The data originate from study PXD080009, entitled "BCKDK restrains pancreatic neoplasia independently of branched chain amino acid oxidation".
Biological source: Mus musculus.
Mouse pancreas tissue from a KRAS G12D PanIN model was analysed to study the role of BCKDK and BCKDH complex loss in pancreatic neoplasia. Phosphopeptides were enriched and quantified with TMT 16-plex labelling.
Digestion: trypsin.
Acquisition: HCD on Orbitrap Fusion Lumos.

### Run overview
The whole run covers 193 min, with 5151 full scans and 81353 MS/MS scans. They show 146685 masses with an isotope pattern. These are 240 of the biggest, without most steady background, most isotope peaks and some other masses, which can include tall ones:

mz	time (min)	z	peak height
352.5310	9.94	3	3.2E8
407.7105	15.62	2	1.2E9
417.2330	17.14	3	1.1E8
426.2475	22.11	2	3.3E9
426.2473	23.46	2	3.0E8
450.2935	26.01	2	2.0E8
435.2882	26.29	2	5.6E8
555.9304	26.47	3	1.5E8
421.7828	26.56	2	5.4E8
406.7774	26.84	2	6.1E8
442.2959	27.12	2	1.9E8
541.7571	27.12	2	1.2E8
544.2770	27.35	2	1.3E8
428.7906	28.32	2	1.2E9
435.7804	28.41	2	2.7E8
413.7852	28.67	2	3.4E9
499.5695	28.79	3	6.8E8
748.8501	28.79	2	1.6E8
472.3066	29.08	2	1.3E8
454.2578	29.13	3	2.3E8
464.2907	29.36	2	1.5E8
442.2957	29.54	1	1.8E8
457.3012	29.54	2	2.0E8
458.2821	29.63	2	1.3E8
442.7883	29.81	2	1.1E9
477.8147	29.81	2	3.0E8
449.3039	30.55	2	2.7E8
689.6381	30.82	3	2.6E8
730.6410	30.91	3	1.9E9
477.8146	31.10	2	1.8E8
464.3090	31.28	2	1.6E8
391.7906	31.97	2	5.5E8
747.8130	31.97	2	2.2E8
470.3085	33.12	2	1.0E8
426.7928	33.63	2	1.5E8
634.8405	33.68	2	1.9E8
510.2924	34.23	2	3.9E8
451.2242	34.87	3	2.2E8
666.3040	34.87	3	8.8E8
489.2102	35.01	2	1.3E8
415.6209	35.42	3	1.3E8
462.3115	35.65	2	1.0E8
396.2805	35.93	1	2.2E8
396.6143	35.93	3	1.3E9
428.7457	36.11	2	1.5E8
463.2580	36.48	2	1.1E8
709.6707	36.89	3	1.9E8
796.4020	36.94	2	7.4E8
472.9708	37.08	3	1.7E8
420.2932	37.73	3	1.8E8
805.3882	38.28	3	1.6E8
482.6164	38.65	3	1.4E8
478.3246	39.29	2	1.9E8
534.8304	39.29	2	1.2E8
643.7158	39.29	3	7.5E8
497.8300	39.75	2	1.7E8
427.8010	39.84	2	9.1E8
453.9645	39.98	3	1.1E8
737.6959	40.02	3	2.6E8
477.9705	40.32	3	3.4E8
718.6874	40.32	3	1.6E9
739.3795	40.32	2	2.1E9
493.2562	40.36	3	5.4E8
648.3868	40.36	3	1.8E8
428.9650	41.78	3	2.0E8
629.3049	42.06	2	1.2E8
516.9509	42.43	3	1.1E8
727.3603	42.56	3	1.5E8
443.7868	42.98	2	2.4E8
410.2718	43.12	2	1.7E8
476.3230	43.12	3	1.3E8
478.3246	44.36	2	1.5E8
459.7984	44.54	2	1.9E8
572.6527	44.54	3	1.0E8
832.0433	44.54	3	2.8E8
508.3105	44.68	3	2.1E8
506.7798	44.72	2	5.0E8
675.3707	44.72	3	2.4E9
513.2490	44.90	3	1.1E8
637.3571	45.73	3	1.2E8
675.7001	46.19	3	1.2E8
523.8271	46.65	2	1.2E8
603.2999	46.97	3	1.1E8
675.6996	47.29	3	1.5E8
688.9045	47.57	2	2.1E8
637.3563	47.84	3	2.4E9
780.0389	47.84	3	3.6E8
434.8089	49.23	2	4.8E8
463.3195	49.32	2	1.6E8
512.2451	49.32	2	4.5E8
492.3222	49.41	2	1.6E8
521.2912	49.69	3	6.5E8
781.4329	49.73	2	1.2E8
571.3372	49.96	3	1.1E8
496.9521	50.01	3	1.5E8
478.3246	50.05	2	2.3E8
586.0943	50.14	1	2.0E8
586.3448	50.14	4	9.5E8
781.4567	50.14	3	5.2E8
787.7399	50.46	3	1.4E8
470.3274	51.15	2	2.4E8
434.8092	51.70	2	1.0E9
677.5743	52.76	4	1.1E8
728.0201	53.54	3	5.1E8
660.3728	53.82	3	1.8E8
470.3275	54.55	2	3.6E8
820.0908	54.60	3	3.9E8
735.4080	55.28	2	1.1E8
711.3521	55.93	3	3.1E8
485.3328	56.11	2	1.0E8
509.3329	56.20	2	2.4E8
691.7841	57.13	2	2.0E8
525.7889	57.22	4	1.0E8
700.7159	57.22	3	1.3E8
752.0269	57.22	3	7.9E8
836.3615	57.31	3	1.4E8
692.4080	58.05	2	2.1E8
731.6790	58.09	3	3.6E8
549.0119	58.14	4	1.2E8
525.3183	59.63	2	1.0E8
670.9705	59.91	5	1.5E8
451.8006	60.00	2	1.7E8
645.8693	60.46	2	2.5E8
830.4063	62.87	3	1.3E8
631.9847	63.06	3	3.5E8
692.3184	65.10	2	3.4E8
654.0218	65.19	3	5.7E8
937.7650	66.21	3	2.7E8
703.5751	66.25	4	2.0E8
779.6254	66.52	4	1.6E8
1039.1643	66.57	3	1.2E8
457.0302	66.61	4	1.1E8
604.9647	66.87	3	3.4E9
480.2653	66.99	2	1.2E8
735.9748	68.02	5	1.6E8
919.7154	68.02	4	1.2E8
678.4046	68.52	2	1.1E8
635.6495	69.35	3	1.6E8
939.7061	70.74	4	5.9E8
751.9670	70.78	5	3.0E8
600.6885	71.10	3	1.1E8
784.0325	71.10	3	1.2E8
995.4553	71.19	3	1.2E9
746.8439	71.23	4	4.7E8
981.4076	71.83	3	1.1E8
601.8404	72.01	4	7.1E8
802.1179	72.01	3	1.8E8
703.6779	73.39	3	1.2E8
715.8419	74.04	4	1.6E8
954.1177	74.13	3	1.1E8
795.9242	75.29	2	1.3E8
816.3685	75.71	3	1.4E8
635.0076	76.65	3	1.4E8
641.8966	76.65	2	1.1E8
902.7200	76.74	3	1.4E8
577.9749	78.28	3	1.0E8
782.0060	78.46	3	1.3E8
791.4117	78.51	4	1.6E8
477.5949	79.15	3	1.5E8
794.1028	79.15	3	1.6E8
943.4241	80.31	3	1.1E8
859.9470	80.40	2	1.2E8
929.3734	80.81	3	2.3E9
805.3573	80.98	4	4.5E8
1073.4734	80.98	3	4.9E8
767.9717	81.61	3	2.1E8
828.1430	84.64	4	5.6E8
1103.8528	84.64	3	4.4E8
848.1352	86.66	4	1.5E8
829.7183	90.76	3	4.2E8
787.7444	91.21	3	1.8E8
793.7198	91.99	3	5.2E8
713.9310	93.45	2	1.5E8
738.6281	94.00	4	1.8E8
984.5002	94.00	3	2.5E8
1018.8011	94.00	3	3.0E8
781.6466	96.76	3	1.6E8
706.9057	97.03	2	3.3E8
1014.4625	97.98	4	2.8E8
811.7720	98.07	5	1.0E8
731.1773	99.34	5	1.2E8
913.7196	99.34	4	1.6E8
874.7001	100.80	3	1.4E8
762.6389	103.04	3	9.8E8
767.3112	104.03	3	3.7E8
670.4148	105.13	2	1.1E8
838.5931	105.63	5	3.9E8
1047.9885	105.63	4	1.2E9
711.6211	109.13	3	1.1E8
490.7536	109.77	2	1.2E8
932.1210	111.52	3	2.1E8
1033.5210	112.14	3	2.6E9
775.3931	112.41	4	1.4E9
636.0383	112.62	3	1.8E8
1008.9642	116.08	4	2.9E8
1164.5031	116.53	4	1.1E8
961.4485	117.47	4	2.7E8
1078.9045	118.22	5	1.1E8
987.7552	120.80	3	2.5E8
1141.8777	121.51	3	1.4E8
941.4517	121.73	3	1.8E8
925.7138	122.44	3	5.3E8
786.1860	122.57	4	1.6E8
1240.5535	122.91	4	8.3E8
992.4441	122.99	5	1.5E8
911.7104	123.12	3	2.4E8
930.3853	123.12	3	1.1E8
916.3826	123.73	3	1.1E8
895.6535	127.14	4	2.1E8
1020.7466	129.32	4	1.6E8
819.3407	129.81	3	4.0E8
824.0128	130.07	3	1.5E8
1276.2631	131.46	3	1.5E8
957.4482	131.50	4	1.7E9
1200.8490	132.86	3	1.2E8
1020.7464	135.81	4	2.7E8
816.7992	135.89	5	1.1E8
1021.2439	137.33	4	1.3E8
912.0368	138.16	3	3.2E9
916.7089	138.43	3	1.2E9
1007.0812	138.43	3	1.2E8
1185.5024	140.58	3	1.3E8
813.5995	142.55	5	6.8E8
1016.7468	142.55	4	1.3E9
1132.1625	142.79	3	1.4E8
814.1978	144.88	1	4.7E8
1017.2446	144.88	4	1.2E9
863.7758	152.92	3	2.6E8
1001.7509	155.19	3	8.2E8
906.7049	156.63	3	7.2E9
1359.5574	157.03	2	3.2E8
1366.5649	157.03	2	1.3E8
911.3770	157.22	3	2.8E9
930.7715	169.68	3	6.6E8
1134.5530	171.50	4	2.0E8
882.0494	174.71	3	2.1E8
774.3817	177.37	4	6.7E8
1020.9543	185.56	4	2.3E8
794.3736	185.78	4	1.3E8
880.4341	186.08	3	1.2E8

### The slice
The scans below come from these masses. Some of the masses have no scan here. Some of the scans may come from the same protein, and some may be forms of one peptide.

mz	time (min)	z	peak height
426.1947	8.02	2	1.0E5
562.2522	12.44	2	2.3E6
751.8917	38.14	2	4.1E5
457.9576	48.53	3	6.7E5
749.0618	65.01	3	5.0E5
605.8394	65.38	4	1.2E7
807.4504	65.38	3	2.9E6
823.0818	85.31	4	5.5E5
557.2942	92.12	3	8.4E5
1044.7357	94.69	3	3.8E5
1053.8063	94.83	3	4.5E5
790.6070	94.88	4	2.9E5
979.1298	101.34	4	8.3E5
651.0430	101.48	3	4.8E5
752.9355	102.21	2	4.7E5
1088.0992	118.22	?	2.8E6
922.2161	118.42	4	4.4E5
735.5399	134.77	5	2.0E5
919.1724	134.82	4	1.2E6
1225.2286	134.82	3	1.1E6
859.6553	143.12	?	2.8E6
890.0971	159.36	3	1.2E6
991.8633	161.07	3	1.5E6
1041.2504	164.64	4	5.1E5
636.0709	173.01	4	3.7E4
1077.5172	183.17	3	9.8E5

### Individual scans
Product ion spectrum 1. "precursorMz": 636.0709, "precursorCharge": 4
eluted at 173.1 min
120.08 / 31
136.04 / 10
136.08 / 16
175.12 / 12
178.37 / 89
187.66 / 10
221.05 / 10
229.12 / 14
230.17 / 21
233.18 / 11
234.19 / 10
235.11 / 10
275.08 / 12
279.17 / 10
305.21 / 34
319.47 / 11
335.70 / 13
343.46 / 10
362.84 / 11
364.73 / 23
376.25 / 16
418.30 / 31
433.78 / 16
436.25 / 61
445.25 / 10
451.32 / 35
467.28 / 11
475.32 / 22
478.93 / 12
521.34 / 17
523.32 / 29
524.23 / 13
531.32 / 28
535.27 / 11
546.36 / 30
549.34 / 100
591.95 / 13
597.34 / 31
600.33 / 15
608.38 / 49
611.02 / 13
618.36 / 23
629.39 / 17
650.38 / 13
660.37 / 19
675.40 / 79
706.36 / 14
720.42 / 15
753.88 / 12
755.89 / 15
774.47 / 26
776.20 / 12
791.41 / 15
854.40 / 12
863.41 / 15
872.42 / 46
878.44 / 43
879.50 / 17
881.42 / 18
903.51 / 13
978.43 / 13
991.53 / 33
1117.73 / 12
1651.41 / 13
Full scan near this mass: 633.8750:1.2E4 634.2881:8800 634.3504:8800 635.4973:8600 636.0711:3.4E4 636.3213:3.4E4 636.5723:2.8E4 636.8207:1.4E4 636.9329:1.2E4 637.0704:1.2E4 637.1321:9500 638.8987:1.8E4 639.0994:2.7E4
Fragment assignments:
  175.12 y1
  305.21 whole tag
  376.25 b1
  445.25 int(ILSM)
  475.32 b2
  531.32 y5
  546.36 b3
  660.37 y6
  675.40 b4
  774.47 b5
  791.41 y7
  878.44 y8
  903.51 b6
  991.53 y9
Match: [+304.2071]-AVAEVEEMC[+57.0215]NILSMEGVTVR
Match confidence: very high, 99%
Other candidates: -
From: Glycine amidinotransferase, mitochondrial (Gatm, Q9D964)

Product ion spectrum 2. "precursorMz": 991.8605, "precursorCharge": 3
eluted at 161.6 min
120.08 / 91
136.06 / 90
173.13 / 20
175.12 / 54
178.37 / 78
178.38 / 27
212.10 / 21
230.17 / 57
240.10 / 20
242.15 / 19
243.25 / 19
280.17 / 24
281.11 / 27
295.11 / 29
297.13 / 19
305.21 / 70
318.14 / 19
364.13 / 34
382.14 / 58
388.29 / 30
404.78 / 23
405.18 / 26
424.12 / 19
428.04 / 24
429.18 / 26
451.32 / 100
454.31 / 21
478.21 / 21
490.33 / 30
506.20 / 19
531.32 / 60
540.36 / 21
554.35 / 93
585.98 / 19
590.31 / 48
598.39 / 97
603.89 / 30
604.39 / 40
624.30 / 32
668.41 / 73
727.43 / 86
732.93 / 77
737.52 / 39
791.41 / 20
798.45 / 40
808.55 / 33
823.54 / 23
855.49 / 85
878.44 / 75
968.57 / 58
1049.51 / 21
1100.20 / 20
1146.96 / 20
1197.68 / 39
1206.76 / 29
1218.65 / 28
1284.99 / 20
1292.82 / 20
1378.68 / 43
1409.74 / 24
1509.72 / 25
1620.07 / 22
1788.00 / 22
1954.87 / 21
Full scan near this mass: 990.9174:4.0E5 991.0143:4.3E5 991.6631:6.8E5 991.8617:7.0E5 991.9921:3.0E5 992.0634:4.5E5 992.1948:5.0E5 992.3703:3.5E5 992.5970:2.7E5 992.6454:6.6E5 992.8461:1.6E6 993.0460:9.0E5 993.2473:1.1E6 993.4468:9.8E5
Against scan 1, this peptide measures about 432.31 Da heavier. Recurring here: scan 1's y1, y5, y7 and y8. Moved by the same mass: that scan's b1 to 808.55 (b2 here), b5 to 1206.76 (b6 here).
Fragment assignments:
  175.12 y1
  242.15 int(AVA)
  305.21 whole tag
  404.78 b2++
  454.31 b3++
  531.32 y5
  554.35 b5++
  603.89 b6++
  604.39 b6++ 13C
  668.41 b7++
  732.93 b8++
  737.52 b1
  791.41 y7
  798.45 b9++
  808.55 b2
  878.44 y8
  1206.76 b6
  1218.65 y11
  1378.68 y12
  1509.72 y13
Match: [+304.2071]-K[+304.2071]AVAEVEEMC[+57.0215]NILSMEGVTVR
Match confidence: very high, 99%
Other candidates: -
From: Glycine amidinotransferase, mitochondrial (Gatm, Q9D964)

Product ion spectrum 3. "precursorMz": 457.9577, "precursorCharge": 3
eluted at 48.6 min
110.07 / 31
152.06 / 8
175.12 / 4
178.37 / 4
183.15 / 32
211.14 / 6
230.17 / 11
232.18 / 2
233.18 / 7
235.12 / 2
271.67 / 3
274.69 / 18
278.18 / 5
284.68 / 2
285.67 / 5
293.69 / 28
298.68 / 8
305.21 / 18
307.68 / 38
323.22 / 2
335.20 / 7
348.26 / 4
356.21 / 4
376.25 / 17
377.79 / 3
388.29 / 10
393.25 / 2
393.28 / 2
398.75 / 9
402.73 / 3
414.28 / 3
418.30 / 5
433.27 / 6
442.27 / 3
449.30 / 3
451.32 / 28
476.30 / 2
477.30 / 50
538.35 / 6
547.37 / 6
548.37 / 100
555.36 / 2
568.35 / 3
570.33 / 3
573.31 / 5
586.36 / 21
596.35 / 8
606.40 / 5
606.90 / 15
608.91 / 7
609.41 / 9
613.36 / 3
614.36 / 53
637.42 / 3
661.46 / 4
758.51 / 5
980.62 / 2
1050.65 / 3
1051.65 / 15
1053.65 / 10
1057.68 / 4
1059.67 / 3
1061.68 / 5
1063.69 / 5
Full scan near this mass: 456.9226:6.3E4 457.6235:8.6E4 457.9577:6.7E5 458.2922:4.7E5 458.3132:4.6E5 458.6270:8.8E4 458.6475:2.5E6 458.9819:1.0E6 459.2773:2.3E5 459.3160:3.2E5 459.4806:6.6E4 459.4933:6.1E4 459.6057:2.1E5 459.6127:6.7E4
Fragment assignments:
  110.07 immonium H
  183.15 int(PL-CO)
  211.14 int(PL)
  235.12 int(HP)
  274.69 y2++
  298.68 b3-H2O++
  305.21 whole tag
  307.68 b3++
  348.26 a1
  356.21 b4++
  376.25 b1
  449.30 a2
  451.32 y1
  477.30 b2
  548.37 y2
  586.36 a3
  596.35 b3-H2O
  614.36 b3
  661.46 y3
  758.51 y4
Match: [+304.2071]-ATHPLPK[+304.2071]
Match confidence: very high, 99%
Other candidates: -
From: Glycine amidinotransferase, mitochondrial (Gatm, Q9D964)

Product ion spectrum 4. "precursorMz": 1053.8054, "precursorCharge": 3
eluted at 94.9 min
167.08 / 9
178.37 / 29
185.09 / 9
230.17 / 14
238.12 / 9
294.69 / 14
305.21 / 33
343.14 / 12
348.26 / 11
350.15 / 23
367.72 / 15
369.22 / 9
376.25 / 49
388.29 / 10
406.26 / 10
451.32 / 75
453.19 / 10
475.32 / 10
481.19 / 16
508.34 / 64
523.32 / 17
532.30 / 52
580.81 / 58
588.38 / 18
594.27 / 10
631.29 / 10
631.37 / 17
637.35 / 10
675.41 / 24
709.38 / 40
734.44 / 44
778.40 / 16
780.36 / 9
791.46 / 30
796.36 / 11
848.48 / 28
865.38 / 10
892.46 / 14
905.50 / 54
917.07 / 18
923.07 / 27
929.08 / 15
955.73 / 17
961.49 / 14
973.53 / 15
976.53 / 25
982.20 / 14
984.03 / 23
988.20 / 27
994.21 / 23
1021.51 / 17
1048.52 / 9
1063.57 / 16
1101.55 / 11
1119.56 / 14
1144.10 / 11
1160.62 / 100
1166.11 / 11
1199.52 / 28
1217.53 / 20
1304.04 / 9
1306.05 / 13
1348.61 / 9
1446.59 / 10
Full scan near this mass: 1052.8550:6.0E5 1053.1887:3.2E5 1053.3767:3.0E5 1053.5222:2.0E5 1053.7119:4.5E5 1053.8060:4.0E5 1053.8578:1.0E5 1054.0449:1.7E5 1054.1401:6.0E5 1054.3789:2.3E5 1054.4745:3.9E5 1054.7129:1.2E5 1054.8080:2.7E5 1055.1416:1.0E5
Fragment assignments:
  167.08 int(PS-H2O)
  185.09 int(PS)
  305.21 whole tag
  343.14 int(PGGM)
  367.72 y4++
  406.26 b1
  451.32 y1
  508.34 y2
  532.30 b3-H3PO4
  580.81 y10++
  637.35 y11++
  734.44 y4
  791.46 y5
  796.36 b5-H2O
  848.48 y6
  905.50 y7
  961.49 b8-H3PO4
  976.53 y8
  1048.52 b9-H3PO4
  1063.57 y9
  1119.56 b10-H3PO4
  1160.62 y10
  1199.52 b10-H2O
  1217.53 b10
  1446.59 b12-H3PO4
Match: [+304.2071]-TGS[+79.9663]PSSSASAC[+57.0215]S[+79.9663]PGGMLPSAGGGPEGK[+304.2071]
Match confidence: high, 95%
Other candidates: -
From: Zinc finger protein 503 (Znf503, Q7TMA2)

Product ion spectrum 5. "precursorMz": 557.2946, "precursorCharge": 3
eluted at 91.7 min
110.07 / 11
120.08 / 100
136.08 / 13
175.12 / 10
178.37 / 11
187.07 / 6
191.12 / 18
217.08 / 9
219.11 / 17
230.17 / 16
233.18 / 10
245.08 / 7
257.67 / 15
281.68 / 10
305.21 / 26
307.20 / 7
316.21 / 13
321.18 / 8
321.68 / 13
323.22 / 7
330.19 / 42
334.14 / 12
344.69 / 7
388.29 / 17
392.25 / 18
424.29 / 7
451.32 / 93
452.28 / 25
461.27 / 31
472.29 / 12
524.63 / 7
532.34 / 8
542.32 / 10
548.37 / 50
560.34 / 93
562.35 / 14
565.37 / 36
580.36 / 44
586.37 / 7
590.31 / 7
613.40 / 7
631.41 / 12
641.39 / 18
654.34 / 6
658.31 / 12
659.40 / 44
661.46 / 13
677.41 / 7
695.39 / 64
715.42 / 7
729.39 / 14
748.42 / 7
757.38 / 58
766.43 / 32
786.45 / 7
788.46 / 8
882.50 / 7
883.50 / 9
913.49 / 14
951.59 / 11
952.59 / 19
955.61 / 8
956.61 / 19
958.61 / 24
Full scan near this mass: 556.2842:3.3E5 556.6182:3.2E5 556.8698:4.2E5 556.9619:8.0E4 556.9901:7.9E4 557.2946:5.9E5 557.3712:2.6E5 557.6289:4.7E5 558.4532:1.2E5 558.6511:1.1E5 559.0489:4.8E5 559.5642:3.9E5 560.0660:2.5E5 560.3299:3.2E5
Fragment assignments:
  120.08 immonium F
  187.07 int(AD)
  191.12 int(FA-CO)
  217.08 int(DE-CO)
  219.11 int(FA)
  245.08 int(DE)
  281.68 y2-H2O++
  305.21 whole tag
  334.14 int(FAD)
  392.25 b1
  451.32 y1
  461.27 b2-H3PO4
  560.34 b3-H3PO4
  562.35 y2-H2O
  580.36 y2
  658.31 b3
  659.40 b4-H3PO4
  695.39 y3
  729.39 a4
  748.42 y4-H2O
  757.38 b4
  766.43 y4
  913.49 y5
Match: [+304.2071]-SS[+79.9663]VVFADEK[+304.2071]
Match confidence: very high, 98%
Other candidates: -
From: Dedicator of cytokinesis protein 2 (Dock2, Q8C3J5)

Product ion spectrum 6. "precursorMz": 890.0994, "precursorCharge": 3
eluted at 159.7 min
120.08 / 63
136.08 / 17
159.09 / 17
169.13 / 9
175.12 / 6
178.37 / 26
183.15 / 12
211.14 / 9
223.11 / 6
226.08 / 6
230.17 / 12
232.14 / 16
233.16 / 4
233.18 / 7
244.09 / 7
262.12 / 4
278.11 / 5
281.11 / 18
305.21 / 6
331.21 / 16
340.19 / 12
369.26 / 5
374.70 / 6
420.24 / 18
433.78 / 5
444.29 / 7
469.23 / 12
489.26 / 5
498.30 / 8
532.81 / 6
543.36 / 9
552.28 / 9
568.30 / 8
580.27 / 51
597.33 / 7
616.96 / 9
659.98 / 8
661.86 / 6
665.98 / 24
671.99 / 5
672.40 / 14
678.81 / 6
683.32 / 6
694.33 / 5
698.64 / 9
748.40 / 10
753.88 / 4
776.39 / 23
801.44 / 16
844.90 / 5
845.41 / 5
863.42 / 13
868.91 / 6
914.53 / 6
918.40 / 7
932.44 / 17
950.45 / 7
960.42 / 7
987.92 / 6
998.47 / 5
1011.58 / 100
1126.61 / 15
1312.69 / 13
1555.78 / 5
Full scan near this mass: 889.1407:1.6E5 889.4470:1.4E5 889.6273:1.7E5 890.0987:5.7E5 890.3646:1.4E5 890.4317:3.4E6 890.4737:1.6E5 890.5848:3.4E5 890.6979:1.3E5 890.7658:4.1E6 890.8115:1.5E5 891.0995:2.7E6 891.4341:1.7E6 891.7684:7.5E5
Fragment assignments:
  136.08 immonium Y
  159.09 immonium W
  175.12 y1
  183.15 int(PL-CO)
  211.14 int(PL)
  226.08 int(NE-H2O)
  232.14 y2
  244.09 int(NE)
  278.11 int(YN)
  305.21 whole tag
  331.21 y3
  340.19 int(PLE)
  420.24 b1
  444.29 y4
  469.23 int(PLEE)
  543.36 y5
  552.28 a2
  568.30 int(PLEEV)
  580.27 b2
  672.40 y6
  748.40 a4
  776.39 b4
  801.44 y7
  845.41 b5-H2O
  863.42 b5
  914.53 y8
  932.44 b6-H2O
  950.45 b6
  1011.58 y9
  1126.61 y10
  1312.69 y11
  1555.78 y13
Match: [+304.2071]-DC[+57.0215]PVSSYNEWDPLEEVIVGR
Match confidence: very high, 99%
Other candidates: -
From: Glycine amidinotransferase, mitochondrial (Gatm, Q9D964)

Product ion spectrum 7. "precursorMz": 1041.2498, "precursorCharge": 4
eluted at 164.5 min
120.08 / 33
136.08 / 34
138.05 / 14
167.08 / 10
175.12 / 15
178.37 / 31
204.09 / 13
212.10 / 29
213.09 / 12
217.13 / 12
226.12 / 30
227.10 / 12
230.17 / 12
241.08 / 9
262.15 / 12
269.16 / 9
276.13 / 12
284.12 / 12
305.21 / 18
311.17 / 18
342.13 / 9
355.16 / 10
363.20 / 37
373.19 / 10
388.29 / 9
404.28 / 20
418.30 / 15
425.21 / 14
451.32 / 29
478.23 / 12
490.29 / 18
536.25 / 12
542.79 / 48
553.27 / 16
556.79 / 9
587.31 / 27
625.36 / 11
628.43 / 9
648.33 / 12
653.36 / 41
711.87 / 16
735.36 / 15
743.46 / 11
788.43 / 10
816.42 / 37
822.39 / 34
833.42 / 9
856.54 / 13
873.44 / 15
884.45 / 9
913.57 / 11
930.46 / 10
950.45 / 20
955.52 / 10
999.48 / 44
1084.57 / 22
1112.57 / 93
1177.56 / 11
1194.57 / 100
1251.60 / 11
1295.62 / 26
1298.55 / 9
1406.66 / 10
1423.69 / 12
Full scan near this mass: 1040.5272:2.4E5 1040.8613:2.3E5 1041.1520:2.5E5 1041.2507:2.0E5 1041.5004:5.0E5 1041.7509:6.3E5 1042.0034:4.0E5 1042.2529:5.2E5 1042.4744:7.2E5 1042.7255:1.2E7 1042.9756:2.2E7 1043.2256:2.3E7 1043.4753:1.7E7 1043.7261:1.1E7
Fragment assignments:
  120.08 immonium F
  136.08 immonium Y
  175.12 y1
  212.10 int(PN)
  262.15 y2
  276.13 int(FQ)
  305.21 whole tag
  311.17 int(PNV)
  363.20 y3
  373.19 int(PFQ)
  425.21 int(PNVN)
  478.23 y4
  490.29 b2
  553.27 int(PNVNQ)
  625.36 a3
  648.33 y6
  653.36 b3
  735.36 y7
  788.43 a4
  816.42 b4
  822.39 y8
  873.44 b5
  930.46 b6
  950.45 y9
  999.48 b7-H3PO4
  1112.57 b8-H3PO4
  1177.56 y11-NH3
  1194.57 y11
  1295.62 y12
  1406.66 y13-NH3
  1423.69 y13
Match: [+304.2071]-GQYYGGS[+79.9663]LPNVNQIGSSSVDLAFQTPFQSSGLDTSR
Match confidence: very high, 98%
Other candidates: -
From: CREB-regulated transcription coactivator 1 (Crtc1, Q68ED7)

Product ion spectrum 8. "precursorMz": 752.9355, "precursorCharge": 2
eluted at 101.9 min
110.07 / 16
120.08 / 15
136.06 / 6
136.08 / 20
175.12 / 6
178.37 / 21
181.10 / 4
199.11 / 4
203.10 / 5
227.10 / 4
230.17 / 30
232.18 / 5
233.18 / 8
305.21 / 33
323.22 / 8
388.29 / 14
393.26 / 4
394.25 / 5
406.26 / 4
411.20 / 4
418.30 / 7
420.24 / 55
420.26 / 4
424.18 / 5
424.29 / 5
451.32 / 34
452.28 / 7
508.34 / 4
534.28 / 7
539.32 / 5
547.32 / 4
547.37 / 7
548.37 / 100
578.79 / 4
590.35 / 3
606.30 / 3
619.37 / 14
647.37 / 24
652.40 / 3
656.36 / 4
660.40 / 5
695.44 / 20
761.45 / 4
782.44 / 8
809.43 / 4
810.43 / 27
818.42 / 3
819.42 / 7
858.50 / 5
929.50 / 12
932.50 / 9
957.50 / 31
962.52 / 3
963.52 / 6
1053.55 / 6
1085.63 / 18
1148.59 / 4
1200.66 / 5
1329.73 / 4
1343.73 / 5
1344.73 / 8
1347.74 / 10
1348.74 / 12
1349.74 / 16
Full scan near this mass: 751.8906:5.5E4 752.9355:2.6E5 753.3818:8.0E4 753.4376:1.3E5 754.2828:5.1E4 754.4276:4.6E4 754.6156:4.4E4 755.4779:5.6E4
Fragment assignments:
  120.08 immonium F
  136.08 immonium Y
  305.21 whole tag
  420.24 b1
  451.32 y1
  534.28 b3
  548.37 y2
  619.37 a4
  647.37 b4
  695.44 y3
  782.44 a5
  810.43 b5
  858.50 y4
  929.50 a6
  957.50 b6
  1085.63 y7
Match: [+304.2071]-N[+0.9840]GGLYFPK[+304.2071]
Match confidence: very high, 99%
Other candidates: -
From: Glycine amidinotransferase, mitochondrial (Gatm, Q9D964)

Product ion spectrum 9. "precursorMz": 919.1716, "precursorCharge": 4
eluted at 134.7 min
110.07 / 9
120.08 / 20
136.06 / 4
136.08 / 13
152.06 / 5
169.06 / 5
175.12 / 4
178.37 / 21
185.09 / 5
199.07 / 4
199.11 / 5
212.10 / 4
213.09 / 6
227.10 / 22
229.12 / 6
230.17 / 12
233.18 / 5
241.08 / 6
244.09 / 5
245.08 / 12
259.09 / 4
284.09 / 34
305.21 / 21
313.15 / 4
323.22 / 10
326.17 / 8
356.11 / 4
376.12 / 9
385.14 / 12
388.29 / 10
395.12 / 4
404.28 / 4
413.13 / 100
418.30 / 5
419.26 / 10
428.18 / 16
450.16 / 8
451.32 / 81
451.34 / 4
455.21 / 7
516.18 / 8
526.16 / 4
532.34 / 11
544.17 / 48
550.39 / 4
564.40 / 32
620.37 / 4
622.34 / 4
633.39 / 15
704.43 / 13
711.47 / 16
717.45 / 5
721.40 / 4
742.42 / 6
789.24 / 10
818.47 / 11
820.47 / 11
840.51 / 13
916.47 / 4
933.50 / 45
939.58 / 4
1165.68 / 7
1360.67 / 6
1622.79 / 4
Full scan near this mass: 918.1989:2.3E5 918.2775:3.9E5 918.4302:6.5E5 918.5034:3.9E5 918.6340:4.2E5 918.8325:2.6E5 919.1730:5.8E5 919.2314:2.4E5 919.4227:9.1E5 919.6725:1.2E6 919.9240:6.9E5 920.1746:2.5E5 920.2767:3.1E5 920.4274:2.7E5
Fragment assignments:
  120.08 immonium F
  136.08 immonium Y
  305.21 whole tag
  313.15 int(PSQ)
  326.17 int(PEV)
  419.26 b1
  428.18 int(DPSQ)
  451.32 y1
  455.21 int(PEVE)
  532.34 b2
  564.40 y2
  633.39 b3
  704.43 b4
  711.47 y3
  818.47 b5
  840.51 y4
  916.47 b6-NH3
  933.50 b6
  939.58 y5
  1165.68 y7
  1360.67 b10
  1622.79 b12
Match: [+304.2071]-NLTANDPSQDYVAS[+79.9663]DC[+57.0215]EEDPEVEFLK[+304.2071]
Match confidence: high, 90%
Other candidates: [+304.2071]-NLTANDPSQDY[+79.9663]VASDC[+57.0215]EEDPEVEFLK[+304.2071] (very low, 5%)
From: Corepressor interacting with RBPJ 1 (Cir1, Q9DA19)

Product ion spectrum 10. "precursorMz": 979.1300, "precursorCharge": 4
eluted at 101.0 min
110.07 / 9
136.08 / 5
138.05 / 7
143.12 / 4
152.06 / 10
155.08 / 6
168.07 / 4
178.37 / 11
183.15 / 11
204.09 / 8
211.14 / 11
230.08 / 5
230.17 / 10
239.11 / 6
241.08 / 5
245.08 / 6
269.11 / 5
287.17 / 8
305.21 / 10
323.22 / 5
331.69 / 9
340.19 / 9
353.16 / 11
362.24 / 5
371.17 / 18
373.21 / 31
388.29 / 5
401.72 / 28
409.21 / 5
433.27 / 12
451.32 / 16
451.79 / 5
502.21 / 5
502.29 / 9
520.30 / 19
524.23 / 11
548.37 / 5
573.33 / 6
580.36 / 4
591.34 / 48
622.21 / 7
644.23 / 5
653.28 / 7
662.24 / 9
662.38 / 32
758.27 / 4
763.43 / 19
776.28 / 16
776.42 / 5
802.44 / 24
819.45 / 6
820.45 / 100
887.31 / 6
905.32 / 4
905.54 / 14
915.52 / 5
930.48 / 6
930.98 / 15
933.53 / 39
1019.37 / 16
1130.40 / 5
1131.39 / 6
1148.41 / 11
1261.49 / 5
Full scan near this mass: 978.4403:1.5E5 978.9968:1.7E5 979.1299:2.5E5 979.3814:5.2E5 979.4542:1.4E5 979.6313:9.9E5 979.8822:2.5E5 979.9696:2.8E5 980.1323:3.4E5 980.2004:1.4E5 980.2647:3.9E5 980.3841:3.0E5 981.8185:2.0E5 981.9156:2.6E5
Fragment assignments:
  110.07 immonium H
  183.15 int(IP-CO)
  211.14 int(IP)
  230.08 int(ND)
  239.11 int(HT)
  245.08 int(DE)
  269.11 int(MH)
  305.21 whole tag
  340.19 int(PLE)
  353.16 y3-H2O
  362.24 b1
  371.17 y3
  433.27 b2
  502.21 y4
  502.29 b3-H2O
  520.30 b3
  573.33 b4-H2O
  591.34 b4
  622.21 int(PLES[+79.9663]D)
  644.23 y5-H2O
  662.24 y5
  662.38 b5
  758.27 y6-H2O
  763.43 b6
  776.28 y6
  802.44 b7-H2O
  820.45 b7
  887.31 y7-H2O
  905.32 y7
  905.54 a8
  915.52 b8-H2O
  933.53 b8
  1019.37 y8
  1130.40 y9-H2O
  1131.39 y9-NH3
  1148.41 y9
  1261.49 y10
Match: [+304.2071]-GASAATGIPLES[+79.9663]DEDS[+79.9663]NDNDNDLENENC[+57.0215]MHTN
Match confidence: very high, 98%
Other candidates: -
From: Ubiquitin carboxyl-terminal hydrolase 15 (Usp15, Q8R5H1)

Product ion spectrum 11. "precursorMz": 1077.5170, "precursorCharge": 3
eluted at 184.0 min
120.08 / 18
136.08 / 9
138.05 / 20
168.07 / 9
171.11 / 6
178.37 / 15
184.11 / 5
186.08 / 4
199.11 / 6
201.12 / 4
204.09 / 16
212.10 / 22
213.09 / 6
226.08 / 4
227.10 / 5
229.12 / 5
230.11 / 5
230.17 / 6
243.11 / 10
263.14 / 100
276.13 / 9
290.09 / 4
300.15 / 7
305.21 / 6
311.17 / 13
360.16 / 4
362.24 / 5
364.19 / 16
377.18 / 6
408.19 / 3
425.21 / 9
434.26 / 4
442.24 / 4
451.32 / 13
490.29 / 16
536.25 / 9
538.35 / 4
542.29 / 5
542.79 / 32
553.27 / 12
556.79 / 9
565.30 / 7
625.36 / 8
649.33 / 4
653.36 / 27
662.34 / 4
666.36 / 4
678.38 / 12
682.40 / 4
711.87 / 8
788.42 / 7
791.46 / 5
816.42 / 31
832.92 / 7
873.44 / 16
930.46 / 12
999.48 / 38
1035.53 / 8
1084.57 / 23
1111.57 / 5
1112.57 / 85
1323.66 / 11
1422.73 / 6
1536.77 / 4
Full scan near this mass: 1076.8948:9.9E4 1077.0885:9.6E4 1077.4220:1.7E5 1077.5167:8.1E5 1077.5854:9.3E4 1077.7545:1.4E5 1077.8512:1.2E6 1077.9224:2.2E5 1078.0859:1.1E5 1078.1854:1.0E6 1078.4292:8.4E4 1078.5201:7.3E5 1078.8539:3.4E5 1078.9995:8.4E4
Compared with scan 7, the neutral mass is about 931.44 Da lighter. Recurring here: that scan's b2, b3, b4, b5 and b6. Shifted by that mass: that scan's y11 to 263.14 (y2 here), y12 to 364.19 (y3 here).
Fragment assignments:
  120.08 immonium F
  136.08 immonium Y
  171.11 int(IG)
  184.11 int(PN-CO)
  199.11 int(TP)
  201.12 int(DL-CO)
  212.10 int(PN)
  229.12 int(DL)
  230.11 int(QT)
  243.11 int(NQ)
  263.14 y2
  276.13 int(FQ)
  300.15 int(DLA)
  305.21 whole tag
  311.17 int(PNV)
  362.24 b1
  364.19 y3
  377.18 int(FQT)
  425.21 int(PNVN)
  490.29 b2
  553.27 int(PNVNQ)
  625.36 a3
  653.36 b3
  666.36 int(PNVNQI)
  788.42 a4
  816.42 b4
  873.44 b5
  930.46 b6
  999.48 b7-H3PO4
  1112.57 b8-H3PO4
  1323.66 b10-H3PO4
  1422.73 b11-H3PO4
  1536.77 b12-H3PO4
Match: [+304.2071]-GQYYGGS[+79.9663]LPNVNQIGSSSVDLAFQTPF
Match confidence: very high, 99%
Other candidates: -
From: CREB-regulated transcription coactivator 1 (Crtc1, Q68ED7)

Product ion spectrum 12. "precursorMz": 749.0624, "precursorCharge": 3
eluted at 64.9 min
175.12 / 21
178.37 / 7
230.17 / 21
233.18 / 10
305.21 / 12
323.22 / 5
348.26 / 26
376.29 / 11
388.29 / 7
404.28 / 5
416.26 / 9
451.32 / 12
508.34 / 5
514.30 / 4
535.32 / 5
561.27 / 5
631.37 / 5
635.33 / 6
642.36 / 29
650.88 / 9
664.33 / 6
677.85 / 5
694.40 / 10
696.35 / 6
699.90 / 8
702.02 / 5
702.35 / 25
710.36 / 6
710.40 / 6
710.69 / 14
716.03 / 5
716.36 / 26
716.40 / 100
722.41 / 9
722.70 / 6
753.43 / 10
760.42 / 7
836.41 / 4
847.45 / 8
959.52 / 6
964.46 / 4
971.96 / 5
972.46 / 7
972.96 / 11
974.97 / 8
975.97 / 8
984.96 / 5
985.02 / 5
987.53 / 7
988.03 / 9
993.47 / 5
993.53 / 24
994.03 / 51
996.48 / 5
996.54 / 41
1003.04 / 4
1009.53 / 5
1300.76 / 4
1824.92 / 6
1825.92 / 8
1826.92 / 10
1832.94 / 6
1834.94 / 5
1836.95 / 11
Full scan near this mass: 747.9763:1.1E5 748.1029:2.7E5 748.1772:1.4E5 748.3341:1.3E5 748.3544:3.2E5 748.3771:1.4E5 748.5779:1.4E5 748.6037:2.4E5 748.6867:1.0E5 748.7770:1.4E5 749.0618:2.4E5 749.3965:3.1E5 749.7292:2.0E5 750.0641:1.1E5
Fragment assignments:
  175.12 y1
  305.21 whole tag
  416.26 y3
  631.37 b3-H3PO4
  642.36 y5
  650.88 y8++
  694.40 y9++
  716.40 precursor-H3PO4+++
  753.43 b8-H3PO4++
  760.42 b4-H3PO4
  847.45 b5-H3PO4
  1300.76 y8
Match: [+42.0106]-S[+79.9663]K[+304.2071]SESPK[+304.2071]EPEQLR
Match confidence: moderate, 65%
Other candidates: [+42.0106]-SK[+304.2071]S[+79.9663]ESPK[+304.2071]EPEQLR (very low, 30%)
From: Heterogeneous nuclear ribonucleoprotein A1 (Hnrnpa1, P49312)

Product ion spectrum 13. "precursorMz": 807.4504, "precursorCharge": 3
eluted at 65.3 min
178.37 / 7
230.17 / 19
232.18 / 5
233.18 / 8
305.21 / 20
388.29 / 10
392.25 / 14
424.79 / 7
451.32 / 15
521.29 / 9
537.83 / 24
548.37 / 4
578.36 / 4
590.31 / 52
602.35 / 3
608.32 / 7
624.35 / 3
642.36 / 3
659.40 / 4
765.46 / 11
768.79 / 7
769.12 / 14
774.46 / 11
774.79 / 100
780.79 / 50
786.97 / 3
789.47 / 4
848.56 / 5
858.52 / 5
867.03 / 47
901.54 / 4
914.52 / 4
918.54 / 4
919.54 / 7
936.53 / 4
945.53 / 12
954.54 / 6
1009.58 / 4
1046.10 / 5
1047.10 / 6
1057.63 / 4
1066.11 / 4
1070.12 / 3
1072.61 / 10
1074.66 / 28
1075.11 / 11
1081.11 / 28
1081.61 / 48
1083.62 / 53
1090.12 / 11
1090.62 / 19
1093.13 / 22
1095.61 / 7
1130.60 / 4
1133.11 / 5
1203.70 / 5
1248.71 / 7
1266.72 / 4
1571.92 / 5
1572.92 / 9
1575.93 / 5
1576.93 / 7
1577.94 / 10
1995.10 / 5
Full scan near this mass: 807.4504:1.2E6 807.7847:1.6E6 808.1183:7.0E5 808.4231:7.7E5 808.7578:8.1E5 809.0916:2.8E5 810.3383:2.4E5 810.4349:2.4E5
Fragment assignments:
  305.21 whole tag
  392.25 b1
  424.79 y4++
  451.32 y1
  521.29 b2
  537.83 y6++
  578.36 y9+++
  590.31 b3-H3PO4
  602.35 y7++
  624.35 int(PEQLR)
  659.40 int(PK[+304.2071]E)
  774.79 precursor-H3PO4+++
  848.56 y4
  858.52 y9-NH3++
  867.03 y9++
  901.54 y10-H3PO4++
  936.53 b11-H3PO4++
  1057.63 y6-NH3
  1074.66 y6
  1203.70 y7
  1248.71 b6-H3PO4
Match: [+304.2071]-SES[+79.9663]PK[+304.2071]EPEQLRK[+304.2071]
Match confidence: very high, 99%
Other candidates: -
From: Heterogeneous nuclear ribonucleoprotein A1 (Hnrnpa1, P49312)

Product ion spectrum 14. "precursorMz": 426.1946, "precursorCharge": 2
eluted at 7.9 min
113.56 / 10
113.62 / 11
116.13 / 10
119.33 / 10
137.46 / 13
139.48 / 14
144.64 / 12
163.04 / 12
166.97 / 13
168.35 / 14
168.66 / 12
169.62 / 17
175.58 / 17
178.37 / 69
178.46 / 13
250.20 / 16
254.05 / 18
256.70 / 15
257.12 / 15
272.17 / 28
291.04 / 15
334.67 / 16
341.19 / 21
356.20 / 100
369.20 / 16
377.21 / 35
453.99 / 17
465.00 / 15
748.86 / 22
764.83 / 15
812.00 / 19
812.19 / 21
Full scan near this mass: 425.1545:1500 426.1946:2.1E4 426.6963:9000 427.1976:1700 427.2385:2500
Fragment assignments: -
Match: unknown

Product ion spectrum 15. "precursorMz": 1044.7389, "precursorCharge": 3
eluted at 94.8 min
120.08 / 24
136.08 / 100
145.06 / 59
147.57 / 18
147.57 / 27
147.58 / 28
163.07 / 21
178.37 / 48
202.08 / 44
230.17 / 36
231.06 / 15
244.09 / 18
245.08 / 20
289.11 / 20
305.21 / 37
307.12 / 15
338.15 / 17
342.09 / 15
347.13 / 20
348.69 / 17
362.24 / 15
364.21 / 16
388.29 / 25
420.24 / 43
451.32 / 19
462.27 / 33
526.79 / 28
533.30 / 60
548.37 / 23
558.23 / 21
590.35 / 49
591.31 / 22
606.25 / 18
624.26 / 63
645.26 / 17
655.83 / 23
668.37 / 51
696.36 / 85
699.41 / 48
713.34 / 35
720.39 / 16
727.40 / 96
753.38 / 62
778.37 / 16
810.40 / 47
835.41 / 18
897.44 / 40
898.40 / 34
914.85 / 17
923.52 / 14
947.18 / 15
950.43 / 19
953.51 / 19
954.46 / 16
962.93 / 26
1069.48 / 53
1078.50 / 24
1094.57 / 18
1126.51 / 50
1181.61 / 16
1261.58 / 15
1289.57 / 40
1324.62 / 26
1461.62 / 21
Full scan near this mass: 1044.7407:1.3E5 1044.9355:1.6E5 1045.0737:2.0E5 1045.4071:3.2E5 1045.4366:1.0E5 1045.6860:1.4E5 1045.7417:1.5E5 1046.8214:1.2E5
Fragment assignments:
  120.08 immonium F
  136.08 immonium Y
  145.06 y2-H2O
  163.07 y2
  202.08 y3-H2O
  289.11 y4-H2O
  305.21 whole tag
  307.12 y4
  362.24 b1
  533.30 b4
  606.25 y7-H2O
  624.26 y7
  668.37 a5
  696.36 b5
  753.38 b6
  810.40 b7
  897.44 b8
  954.46 b9
  1069.48 b10
  1126.51 b11
  1261.58 a12
  1289.57 b12
Match: [+304.2071]-GGGGYGGSGDGYNGFGNDGGYGGGS[+79.9663]PGYSGGS
Match confidence: high, 90%
Other candidates: -
From: a variant or close relative of Heterogeneous nuclear ribonucleoprotein A1 (Hnrnpa1, P49312)

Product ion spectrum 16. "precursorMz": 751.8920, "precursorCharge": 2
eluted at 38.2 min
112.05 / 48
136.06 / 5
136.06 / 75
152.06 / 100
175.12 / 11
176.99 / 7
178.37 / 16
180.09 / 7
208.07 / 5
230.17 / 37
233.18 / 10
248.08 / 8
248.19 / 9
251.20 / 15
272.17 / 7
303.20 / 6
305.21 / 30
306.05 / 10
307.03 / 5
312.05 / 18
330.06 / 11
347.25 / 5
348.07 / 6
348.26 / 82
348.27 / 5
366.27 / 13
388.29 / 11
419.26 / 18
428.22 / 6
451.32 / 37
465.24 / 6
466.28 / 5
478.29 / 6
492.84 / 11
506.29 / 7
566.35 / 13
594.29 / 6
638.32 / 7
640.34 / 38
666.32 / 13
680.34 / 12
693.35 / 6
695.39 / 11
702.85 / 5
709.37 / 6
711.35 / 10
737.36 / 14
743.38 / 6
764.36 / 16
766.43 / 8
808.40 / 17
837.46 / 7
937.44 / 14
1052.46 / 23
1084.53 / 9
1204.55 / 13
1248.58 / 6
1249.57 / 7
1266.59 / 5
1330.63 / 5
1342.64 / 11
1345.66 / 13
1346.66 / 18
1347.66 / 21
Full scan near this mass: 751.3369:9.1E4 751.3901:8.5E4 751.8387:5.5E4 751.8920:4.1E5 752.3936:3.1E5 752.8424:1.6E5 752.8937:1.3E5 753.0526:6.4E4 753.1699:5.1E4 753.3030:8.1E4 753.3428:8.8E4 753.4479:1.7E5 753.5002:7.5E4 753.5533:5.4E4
Fragment assignments:
  305.21 whole tag
  419.26 b1
  451.32 y1
  478.29 a2
  506.29 b2
  566.35 y2
  638.32 a3
  666.32 b3
  695.39 y3
  709.37 a4
  737.36 b4
  743.38 precursor-NH3++
  766.43 y4
  808.40 b5
  837.46 y5
  937.44 b6
  1052.46 b7
  1084.53 y7
Match: [+304.2071]-NSC[+57.0215]AAEDK[+304.2071]
Match confidence: very high, 99%
Other candidates: -
From: Glycine amidinotransferase, mitochondrial (Gatm, Q9D964)

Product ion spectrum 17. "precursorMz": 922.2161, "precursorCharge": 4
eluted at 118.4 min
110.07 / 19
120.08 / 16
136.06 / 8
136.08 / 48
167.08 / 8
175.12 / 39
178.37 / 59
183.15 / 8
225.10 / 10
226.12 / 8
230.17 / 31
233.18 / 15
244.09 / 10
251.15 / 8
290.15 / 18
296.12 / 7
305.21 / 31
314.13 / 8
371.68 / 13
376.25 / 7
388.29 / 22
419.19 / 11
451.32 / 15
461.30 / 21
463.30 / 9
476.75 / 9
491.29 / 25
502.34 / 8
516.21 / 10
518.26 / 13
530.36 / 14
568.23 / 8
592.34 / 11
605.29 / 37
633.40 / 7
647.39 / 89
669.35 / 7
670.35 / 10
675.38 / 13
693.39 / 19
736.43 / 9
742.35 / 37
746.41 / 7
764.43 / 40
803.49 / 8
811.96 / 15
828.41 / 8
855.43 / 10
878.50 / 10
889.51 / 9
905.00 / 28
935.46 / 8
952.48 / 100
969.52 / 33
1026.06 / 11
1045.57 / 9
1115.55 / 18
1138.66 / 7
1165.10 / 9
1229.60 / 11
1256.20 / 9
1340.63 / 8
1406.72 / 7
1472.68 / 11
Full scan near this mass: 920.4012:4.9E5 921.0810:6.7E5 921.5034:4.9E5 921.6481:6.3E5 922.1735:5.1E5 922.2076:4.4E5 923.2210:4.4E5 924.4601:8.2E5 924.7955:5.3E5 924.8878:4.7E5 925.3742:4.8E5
Fragment assignments:
  110.07 immonium H
  136.08 immonium Y
  175.12 y1
  225.10 int(HS)
  244.09 int(DQ)
  251.15 int(IH)
  290.15 y2
  305.21 whole tag
  371.68 y6++
  419.19 y3
  463.30 a1
  476.75 y8++
  491.29 b1
  516.21 int(PTMAD)
  518.26 y4
  530.36 int(PK[+304.2071])
  592.34 b2
  605.29 y5
  647.39 b6++
  675.38 b3-H2O
  693.39 b3
  736.43 a4
  742.35 y6
  746.41 b4-H2O
  764.43 b4
  811.96 b9++
  855.43 y7
  905.00 b11++
  935.46 y8-NH3
  952.48 y8
  969.52 b12++
  1026.06 b13++
  1115.55 y9
  1165.10 b15++
  1229.60 y10
  1340.63 y11-NH3
  1472.68 y12
Match: [+304.2071]-WTTAPK[+304.2071]PTMADELYDQNYPIHSVEDR
Match confidence: very high, 99%
Other candidates: -
From: Glycine amidinotransferase, mitochondrial (Gatm, Q9D964)

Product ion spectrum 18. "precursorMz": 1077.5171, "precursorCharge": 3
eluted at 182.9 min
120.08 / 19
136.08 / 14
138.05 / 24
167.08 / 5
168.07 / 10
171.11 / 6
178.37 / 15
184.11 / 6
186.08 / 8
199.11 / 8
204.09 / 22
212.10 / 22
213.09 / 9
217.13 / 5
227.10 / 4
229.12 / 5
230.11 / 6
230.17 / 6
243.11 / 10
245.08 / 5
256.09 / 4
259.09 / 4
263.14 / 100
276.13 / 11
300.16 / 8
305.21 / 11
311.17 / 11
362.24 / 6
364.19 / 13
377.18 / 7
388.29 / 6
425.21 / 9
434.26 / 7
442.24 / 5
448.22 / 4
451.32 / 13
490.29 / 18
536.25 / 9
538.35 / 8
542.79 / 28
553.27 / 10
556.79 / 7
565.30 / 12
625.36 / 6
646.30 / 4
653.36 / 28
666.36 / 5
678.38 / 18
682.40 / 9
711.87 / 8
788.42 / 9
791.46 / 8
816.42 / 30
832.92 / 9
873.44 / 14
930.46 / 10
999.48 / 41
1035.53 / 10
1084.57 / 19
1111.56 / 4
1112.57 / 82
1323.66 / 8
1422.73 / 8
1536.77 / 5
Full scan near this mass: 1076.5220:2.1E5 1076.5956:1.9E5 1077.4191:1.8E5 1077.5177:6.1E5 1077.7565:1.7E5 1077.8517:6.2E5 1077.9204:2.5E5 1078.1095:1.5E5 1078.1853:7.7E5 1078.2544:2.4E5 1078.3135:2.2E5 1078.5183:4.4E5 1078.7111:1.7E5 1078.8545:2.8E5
The same precursor as scan 11. The peaks in common include scan 11's b1, b2, b3, b4, b5, b6, y2 and y3.
Fragment assignments:
  120.08 immonium F
  136.08 immonium Y
  171.11 int(IG)
  184.11 int(PN-CO)
  199.11 int(TP)
  212.10 int(PN)
  229.12 int(DL)
  230.11 int(QT)
  243.11 int(NQ)
  263.14 y2
  276.13 int(FQ)
  300.16 int(DLA)
  305.21 whole tag
  311.17 int(PNV)
  362.24 b1
  364.19 y3
  377.18 int(FQT)
  425.21 int(PNVN)
  448.22 int(AFQT)
  490.29 b2
  553.27 int(PNVNQ)
  625.36 a3
  653.36 b3
  666.36 int(PNVNQI)
  788.42 a4
  816.42 b4
  873.44 b5
  930.46 b6
  999.48 b7-H3PO4
  1112.57 b8-H3PO4
  1323.66 b10-H3PO4
  1422.73 b11-H3PO4
  1536.77 b12-H3PO4
Match: [+304.2071]-GQYYGGS[+79.9663]LPNVNQIGSSSVDLAFQTPF
Match confidence: very high, 99%
Other candidates: -
From: CREB-regulated transcription coactivator 1 (Crtc1, Q68ED7)

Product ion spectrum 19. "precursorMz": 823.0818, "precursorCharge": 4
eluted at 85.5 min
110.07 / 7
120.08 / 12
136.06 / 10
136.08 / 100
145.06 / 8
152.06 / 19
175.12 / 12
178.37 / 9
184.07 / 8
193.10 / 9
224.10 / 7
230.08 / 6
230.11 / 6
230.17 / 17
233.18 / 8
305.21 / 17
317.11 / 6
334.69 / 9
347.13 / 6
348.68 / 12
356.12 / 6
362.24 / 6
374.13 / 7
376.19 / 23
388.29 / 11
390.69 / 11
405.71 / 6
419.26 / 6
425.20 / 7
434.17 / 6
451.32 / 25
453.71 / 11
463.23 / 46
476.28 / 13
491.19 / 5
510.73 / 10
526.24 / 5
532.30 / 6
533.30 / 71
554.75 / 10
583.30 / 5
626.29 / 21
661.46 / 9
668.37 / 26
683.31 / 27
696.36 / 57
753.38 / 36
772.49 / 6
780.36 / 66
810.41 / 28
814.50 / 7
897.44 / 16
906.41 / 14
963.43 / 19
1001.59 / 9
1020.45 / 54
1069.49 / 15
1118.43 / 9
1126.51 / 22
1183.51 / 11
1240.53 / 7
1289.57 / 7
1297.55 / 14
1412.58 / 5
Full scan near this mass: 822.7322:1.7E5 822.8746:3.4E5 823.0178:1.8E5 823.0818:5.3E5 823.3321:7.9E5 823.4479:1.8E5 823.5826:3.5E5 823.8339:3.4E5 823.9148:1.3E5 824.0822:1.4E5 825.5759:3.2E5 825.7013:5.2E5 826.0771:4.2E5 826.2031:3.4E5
Relative to scan 15, this peptide measures about 157.10 Da heavier. Recurring here: that scan's b4, b5, b6, b7, b8, b10, b11 and b12.
Fragment assignments:
  120.08 immonium F
  136.08 immonium Y
  145.06 int(GS)
  175.12 y1
  230.08 int(ND)
  305.21 whole tag
  317.11 int(GSGD)
  362.24 b1
  376.19 y4
  390.69 y8++
  419.26 b2
  425.20 y9-H3PO4++
  434.17 int(FGND)
  453.71 y10-H3PO4++
  463.23 y5
  476.28 b3
  510.73 y12-H3PO4++
  533.30 b4
  626.29 y6
  668.37 a5
  683.31 y7
  696.36 b5
  753.38 b6
  780.36 y8
  810.41 b7
  897.44 b8
  906.41 y10-H3PO4
  963.43 y11-H3PO4
  1020.45 y12-H3PO4
  1069.49 b10
  1118.43 y12
  1126.51 b11
  1183.51 y13-H3PO4
  1240.53 y14-H3PO4
  1289.57 b12
  1297.55 y15-H3PO4
  1412.58 y16-H3PO4
Match: [+304.2071]-GGGGYGGSGDGYN[+0.9840]GFGNDGGYGGGS[+79.9663]PGYSGGSR
Match confidence: moderate, 70%
Other candidates: [+304.2071]-GGGGYGGSGDGYNGFGN[+0.9840]DGGYGGGS[+79.9663]PGYSGGSR (very low, 20%)
From: a variant or close relative of Heterogeneous nuclear ribonucleoprotein A1 (Hnrnpa1, P49312)

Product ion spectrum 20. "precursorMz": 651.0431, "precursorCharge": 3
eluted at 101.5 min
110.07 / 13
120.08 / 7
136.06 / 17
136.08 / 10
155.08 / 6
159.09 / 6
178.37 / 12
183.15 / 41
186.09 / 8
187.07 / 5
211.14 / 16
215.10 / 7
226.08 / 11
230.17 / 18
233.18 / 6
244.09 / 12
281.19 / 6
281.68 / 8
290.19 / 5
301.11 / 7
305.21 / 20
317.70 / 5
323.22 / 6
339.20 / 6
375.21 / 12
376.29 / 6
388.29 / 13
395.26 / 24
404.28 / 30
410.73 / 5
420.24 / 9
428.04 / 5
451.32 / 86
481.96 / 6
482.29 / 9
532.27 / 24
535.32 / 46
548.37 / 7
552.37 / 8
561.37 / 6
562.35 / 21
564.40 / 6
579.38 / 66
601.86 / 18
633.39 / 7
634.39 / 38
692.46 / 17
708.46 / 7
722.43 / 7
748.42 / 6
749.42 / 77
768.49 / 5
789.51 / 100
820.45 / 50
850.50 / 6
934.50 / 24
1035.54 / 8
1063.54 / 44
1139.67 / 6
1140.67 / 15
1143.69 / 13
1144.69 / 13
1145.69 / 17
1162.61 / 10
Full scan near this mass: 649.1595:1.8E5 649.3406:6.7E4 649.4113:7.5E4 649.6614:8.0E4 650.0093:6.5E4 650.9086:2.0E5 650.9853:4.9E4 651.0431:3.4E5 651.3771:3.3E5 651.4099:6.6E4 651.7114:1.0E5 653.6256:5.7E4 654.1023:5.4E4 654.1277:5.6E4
Fragment assignments:
  183.15 int(PI-CO)
  186.09 int(AN)
  187.07 int(DA)
  211.14 int(PI)
  215.10 int(VD)
  226.08 int(NE-H2O)
  244.09 int(NE)
  281.68 y2-NH3++
  290.19 y2++
  301.11 int(DAN)
  305.21 whole tag
  339.20 int(PIQ)
  376.29 a1
  395.26 y4++
  404.28 b1
  451.32 y1
  535.32 b2
  561.37 y2-H2O
  562.35 y2-NH3
  579.38 y2
  601.86 y8++
  634.39 b3
  692.46 y3
  749.42 b4
  789.51 y4
  820.45 b5
  934.50 b6
  1035.54 a7
  1063.54 b7
  1162.61 b8
Match: [+304.2071]-VMVDANEVPIQK[+304.2071]
Match confidence: very high, 99%
Other candidates: -
From: Glycine amidinotransferase, mitochondrial (Gatm, Q9D964)

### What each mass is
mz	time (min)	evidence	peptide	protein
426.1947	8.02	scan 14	unlabelled	-
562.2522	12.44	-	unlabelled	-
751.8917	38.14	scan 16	[+304.2071]-NSC[+57.0215]AAEDK[+304.2071]	Gatm
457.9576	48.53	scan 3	[+304.2071]-ATHPLPK[+304.2071]	Gatm
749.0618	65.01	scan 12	[+42.0106]-S[+79.9663]K[+304.2071]SESPK[+304.2071]EPEQLR (site uncertain)	Hnrnpa1
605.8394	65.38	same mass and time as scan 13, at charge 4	[+304.2071]-SES[+79.9663]PK[+304.2071]EPEQLRK[+304.2071]	Hnrnpa1
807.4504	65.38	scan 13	[+304.2071]-SES[+79.9663]PK[+304.2071]EPEQLRK[+304.2071]	Hnrnpa1
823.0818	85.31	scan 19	[+304.2071]-GGGGYGGSGDGYN[+0.9840]GFGNDGGYGGGS[+79.9663]PGYSGGSR (uncertain)	a variant or close relative of Hnrnpa1
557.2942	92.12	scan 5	[+304.2071]-SS[+79.9663]VVFADEK[+304.2071]	Dock2
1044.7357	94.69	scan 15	[+304.2071]-GGGGYGGSGDGYNGFGNDGGYGGGS[+79.9663]PGYSGGS	a variant or close relative of Hnrnpa1
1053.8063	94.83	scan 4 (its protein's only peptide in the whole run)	[+304.2071]-TGS[+79.9663]PSSSASAC[+57.0215]S[+79.9663]PGGMLPSAGGGPEGK[+304.2071]	Znf503 (rests on one peptide)
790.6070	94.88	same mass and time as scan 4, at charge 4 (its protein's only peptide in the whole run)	[+304.2071]-TGS[+79.9663]PSSSASAC[+57.0215]S[+79.9663]PGGMLPSAGGGPEGK[+304.2071]	Znf503 (rests on one peptide)
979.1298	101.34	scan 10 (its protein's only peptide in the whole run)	[+304.2071]-GASAATGIPLES[+79.9663]DEDS[+79.9663]NDNDNDLENENC[+57.0215]MHTN	Usp15 (rests on one peptide)
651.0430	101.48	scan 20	[+304.2071]-VMVDANEVPIQK[+304.2071]	Gatm
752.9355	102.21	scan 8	[+304.2071]-N[+0.9840]GGLYFPK[+304.2071]	Gatm
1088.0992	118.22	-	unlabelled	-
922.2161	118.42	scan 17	[+304.2071]-WTTAPK[+304.2071]PTMADELYDQNYPIHSVEDR	Gatm
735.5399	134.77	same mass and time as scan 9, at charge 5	[+304.2071]-NLTANDPSQDYVAS[+79.9663]DC[+57.0215]EEDPEVEFLK[+304.2071] (site uncertain)	Cir1
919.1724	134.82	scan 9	[+304.2071]-NLTANDPSQDYVAS[+79.9663]DC[+57.0215]EEDPEVEFLK[+304.2071] (site uncertain)	Cir1
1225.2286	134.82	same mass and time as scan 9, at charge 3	[+304.2071]-NLTANDPSQDYVAS[+79.9663]DC[+57.0215]EEDPEVEFLK[+304.2071] (site uncertain)	Cir1
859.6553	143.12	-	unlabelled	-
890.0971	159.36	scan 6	[+304.2071]-DC[+57.0215]PVSSYNEWDPLEEVIVGR	Gatm
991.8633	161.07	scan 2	[+304.2071]-K[+304.2071]AVAEVEEMC[+57.0215]NILSMEGVTVR	Gatm
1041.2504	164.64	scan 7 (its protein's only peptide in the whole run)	[+304.2071]-GQYYGGS[+79.9663]LPNVNQIGSSSVDLAFQTPFQSSGLDTSR	Crtc1 (rests on one peptide)
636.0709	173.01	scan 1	[+304.2071]-AVAEVEEMC[+57.0215]NILSMEGVTVR	Gatm
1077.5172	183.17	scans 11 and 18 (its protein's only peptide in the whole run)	[+304.2071]-GQYYGGS[+79.9663]LPNVNQIGSSSVDLAFQTPF	Crtc1 (rests on one peptide)

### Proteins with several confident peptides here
- Scans 1, 2, 3, 6, 8, 16, 17 and 20: 8 peptides of Glycine amidinotransferase, mitochondrial (Gatm, Q9D964). These scans cover residues 48-82, 110-117, 122-142, 210-235 and 370-381 of its 423 residues.
- Scans 7, 11 and 18: 2 peptides of CREB-regulated transcription coactivator 1 (Crtc1, Q68ED7). These scans cover residues 58-93 of its 630 residues.
- Scans 12, 13, 15 and 19: 4 peptides of Heterogeneous nuclear ribonucleoprotein A1 (Hnrnpa1, P49312) or of its close relatives.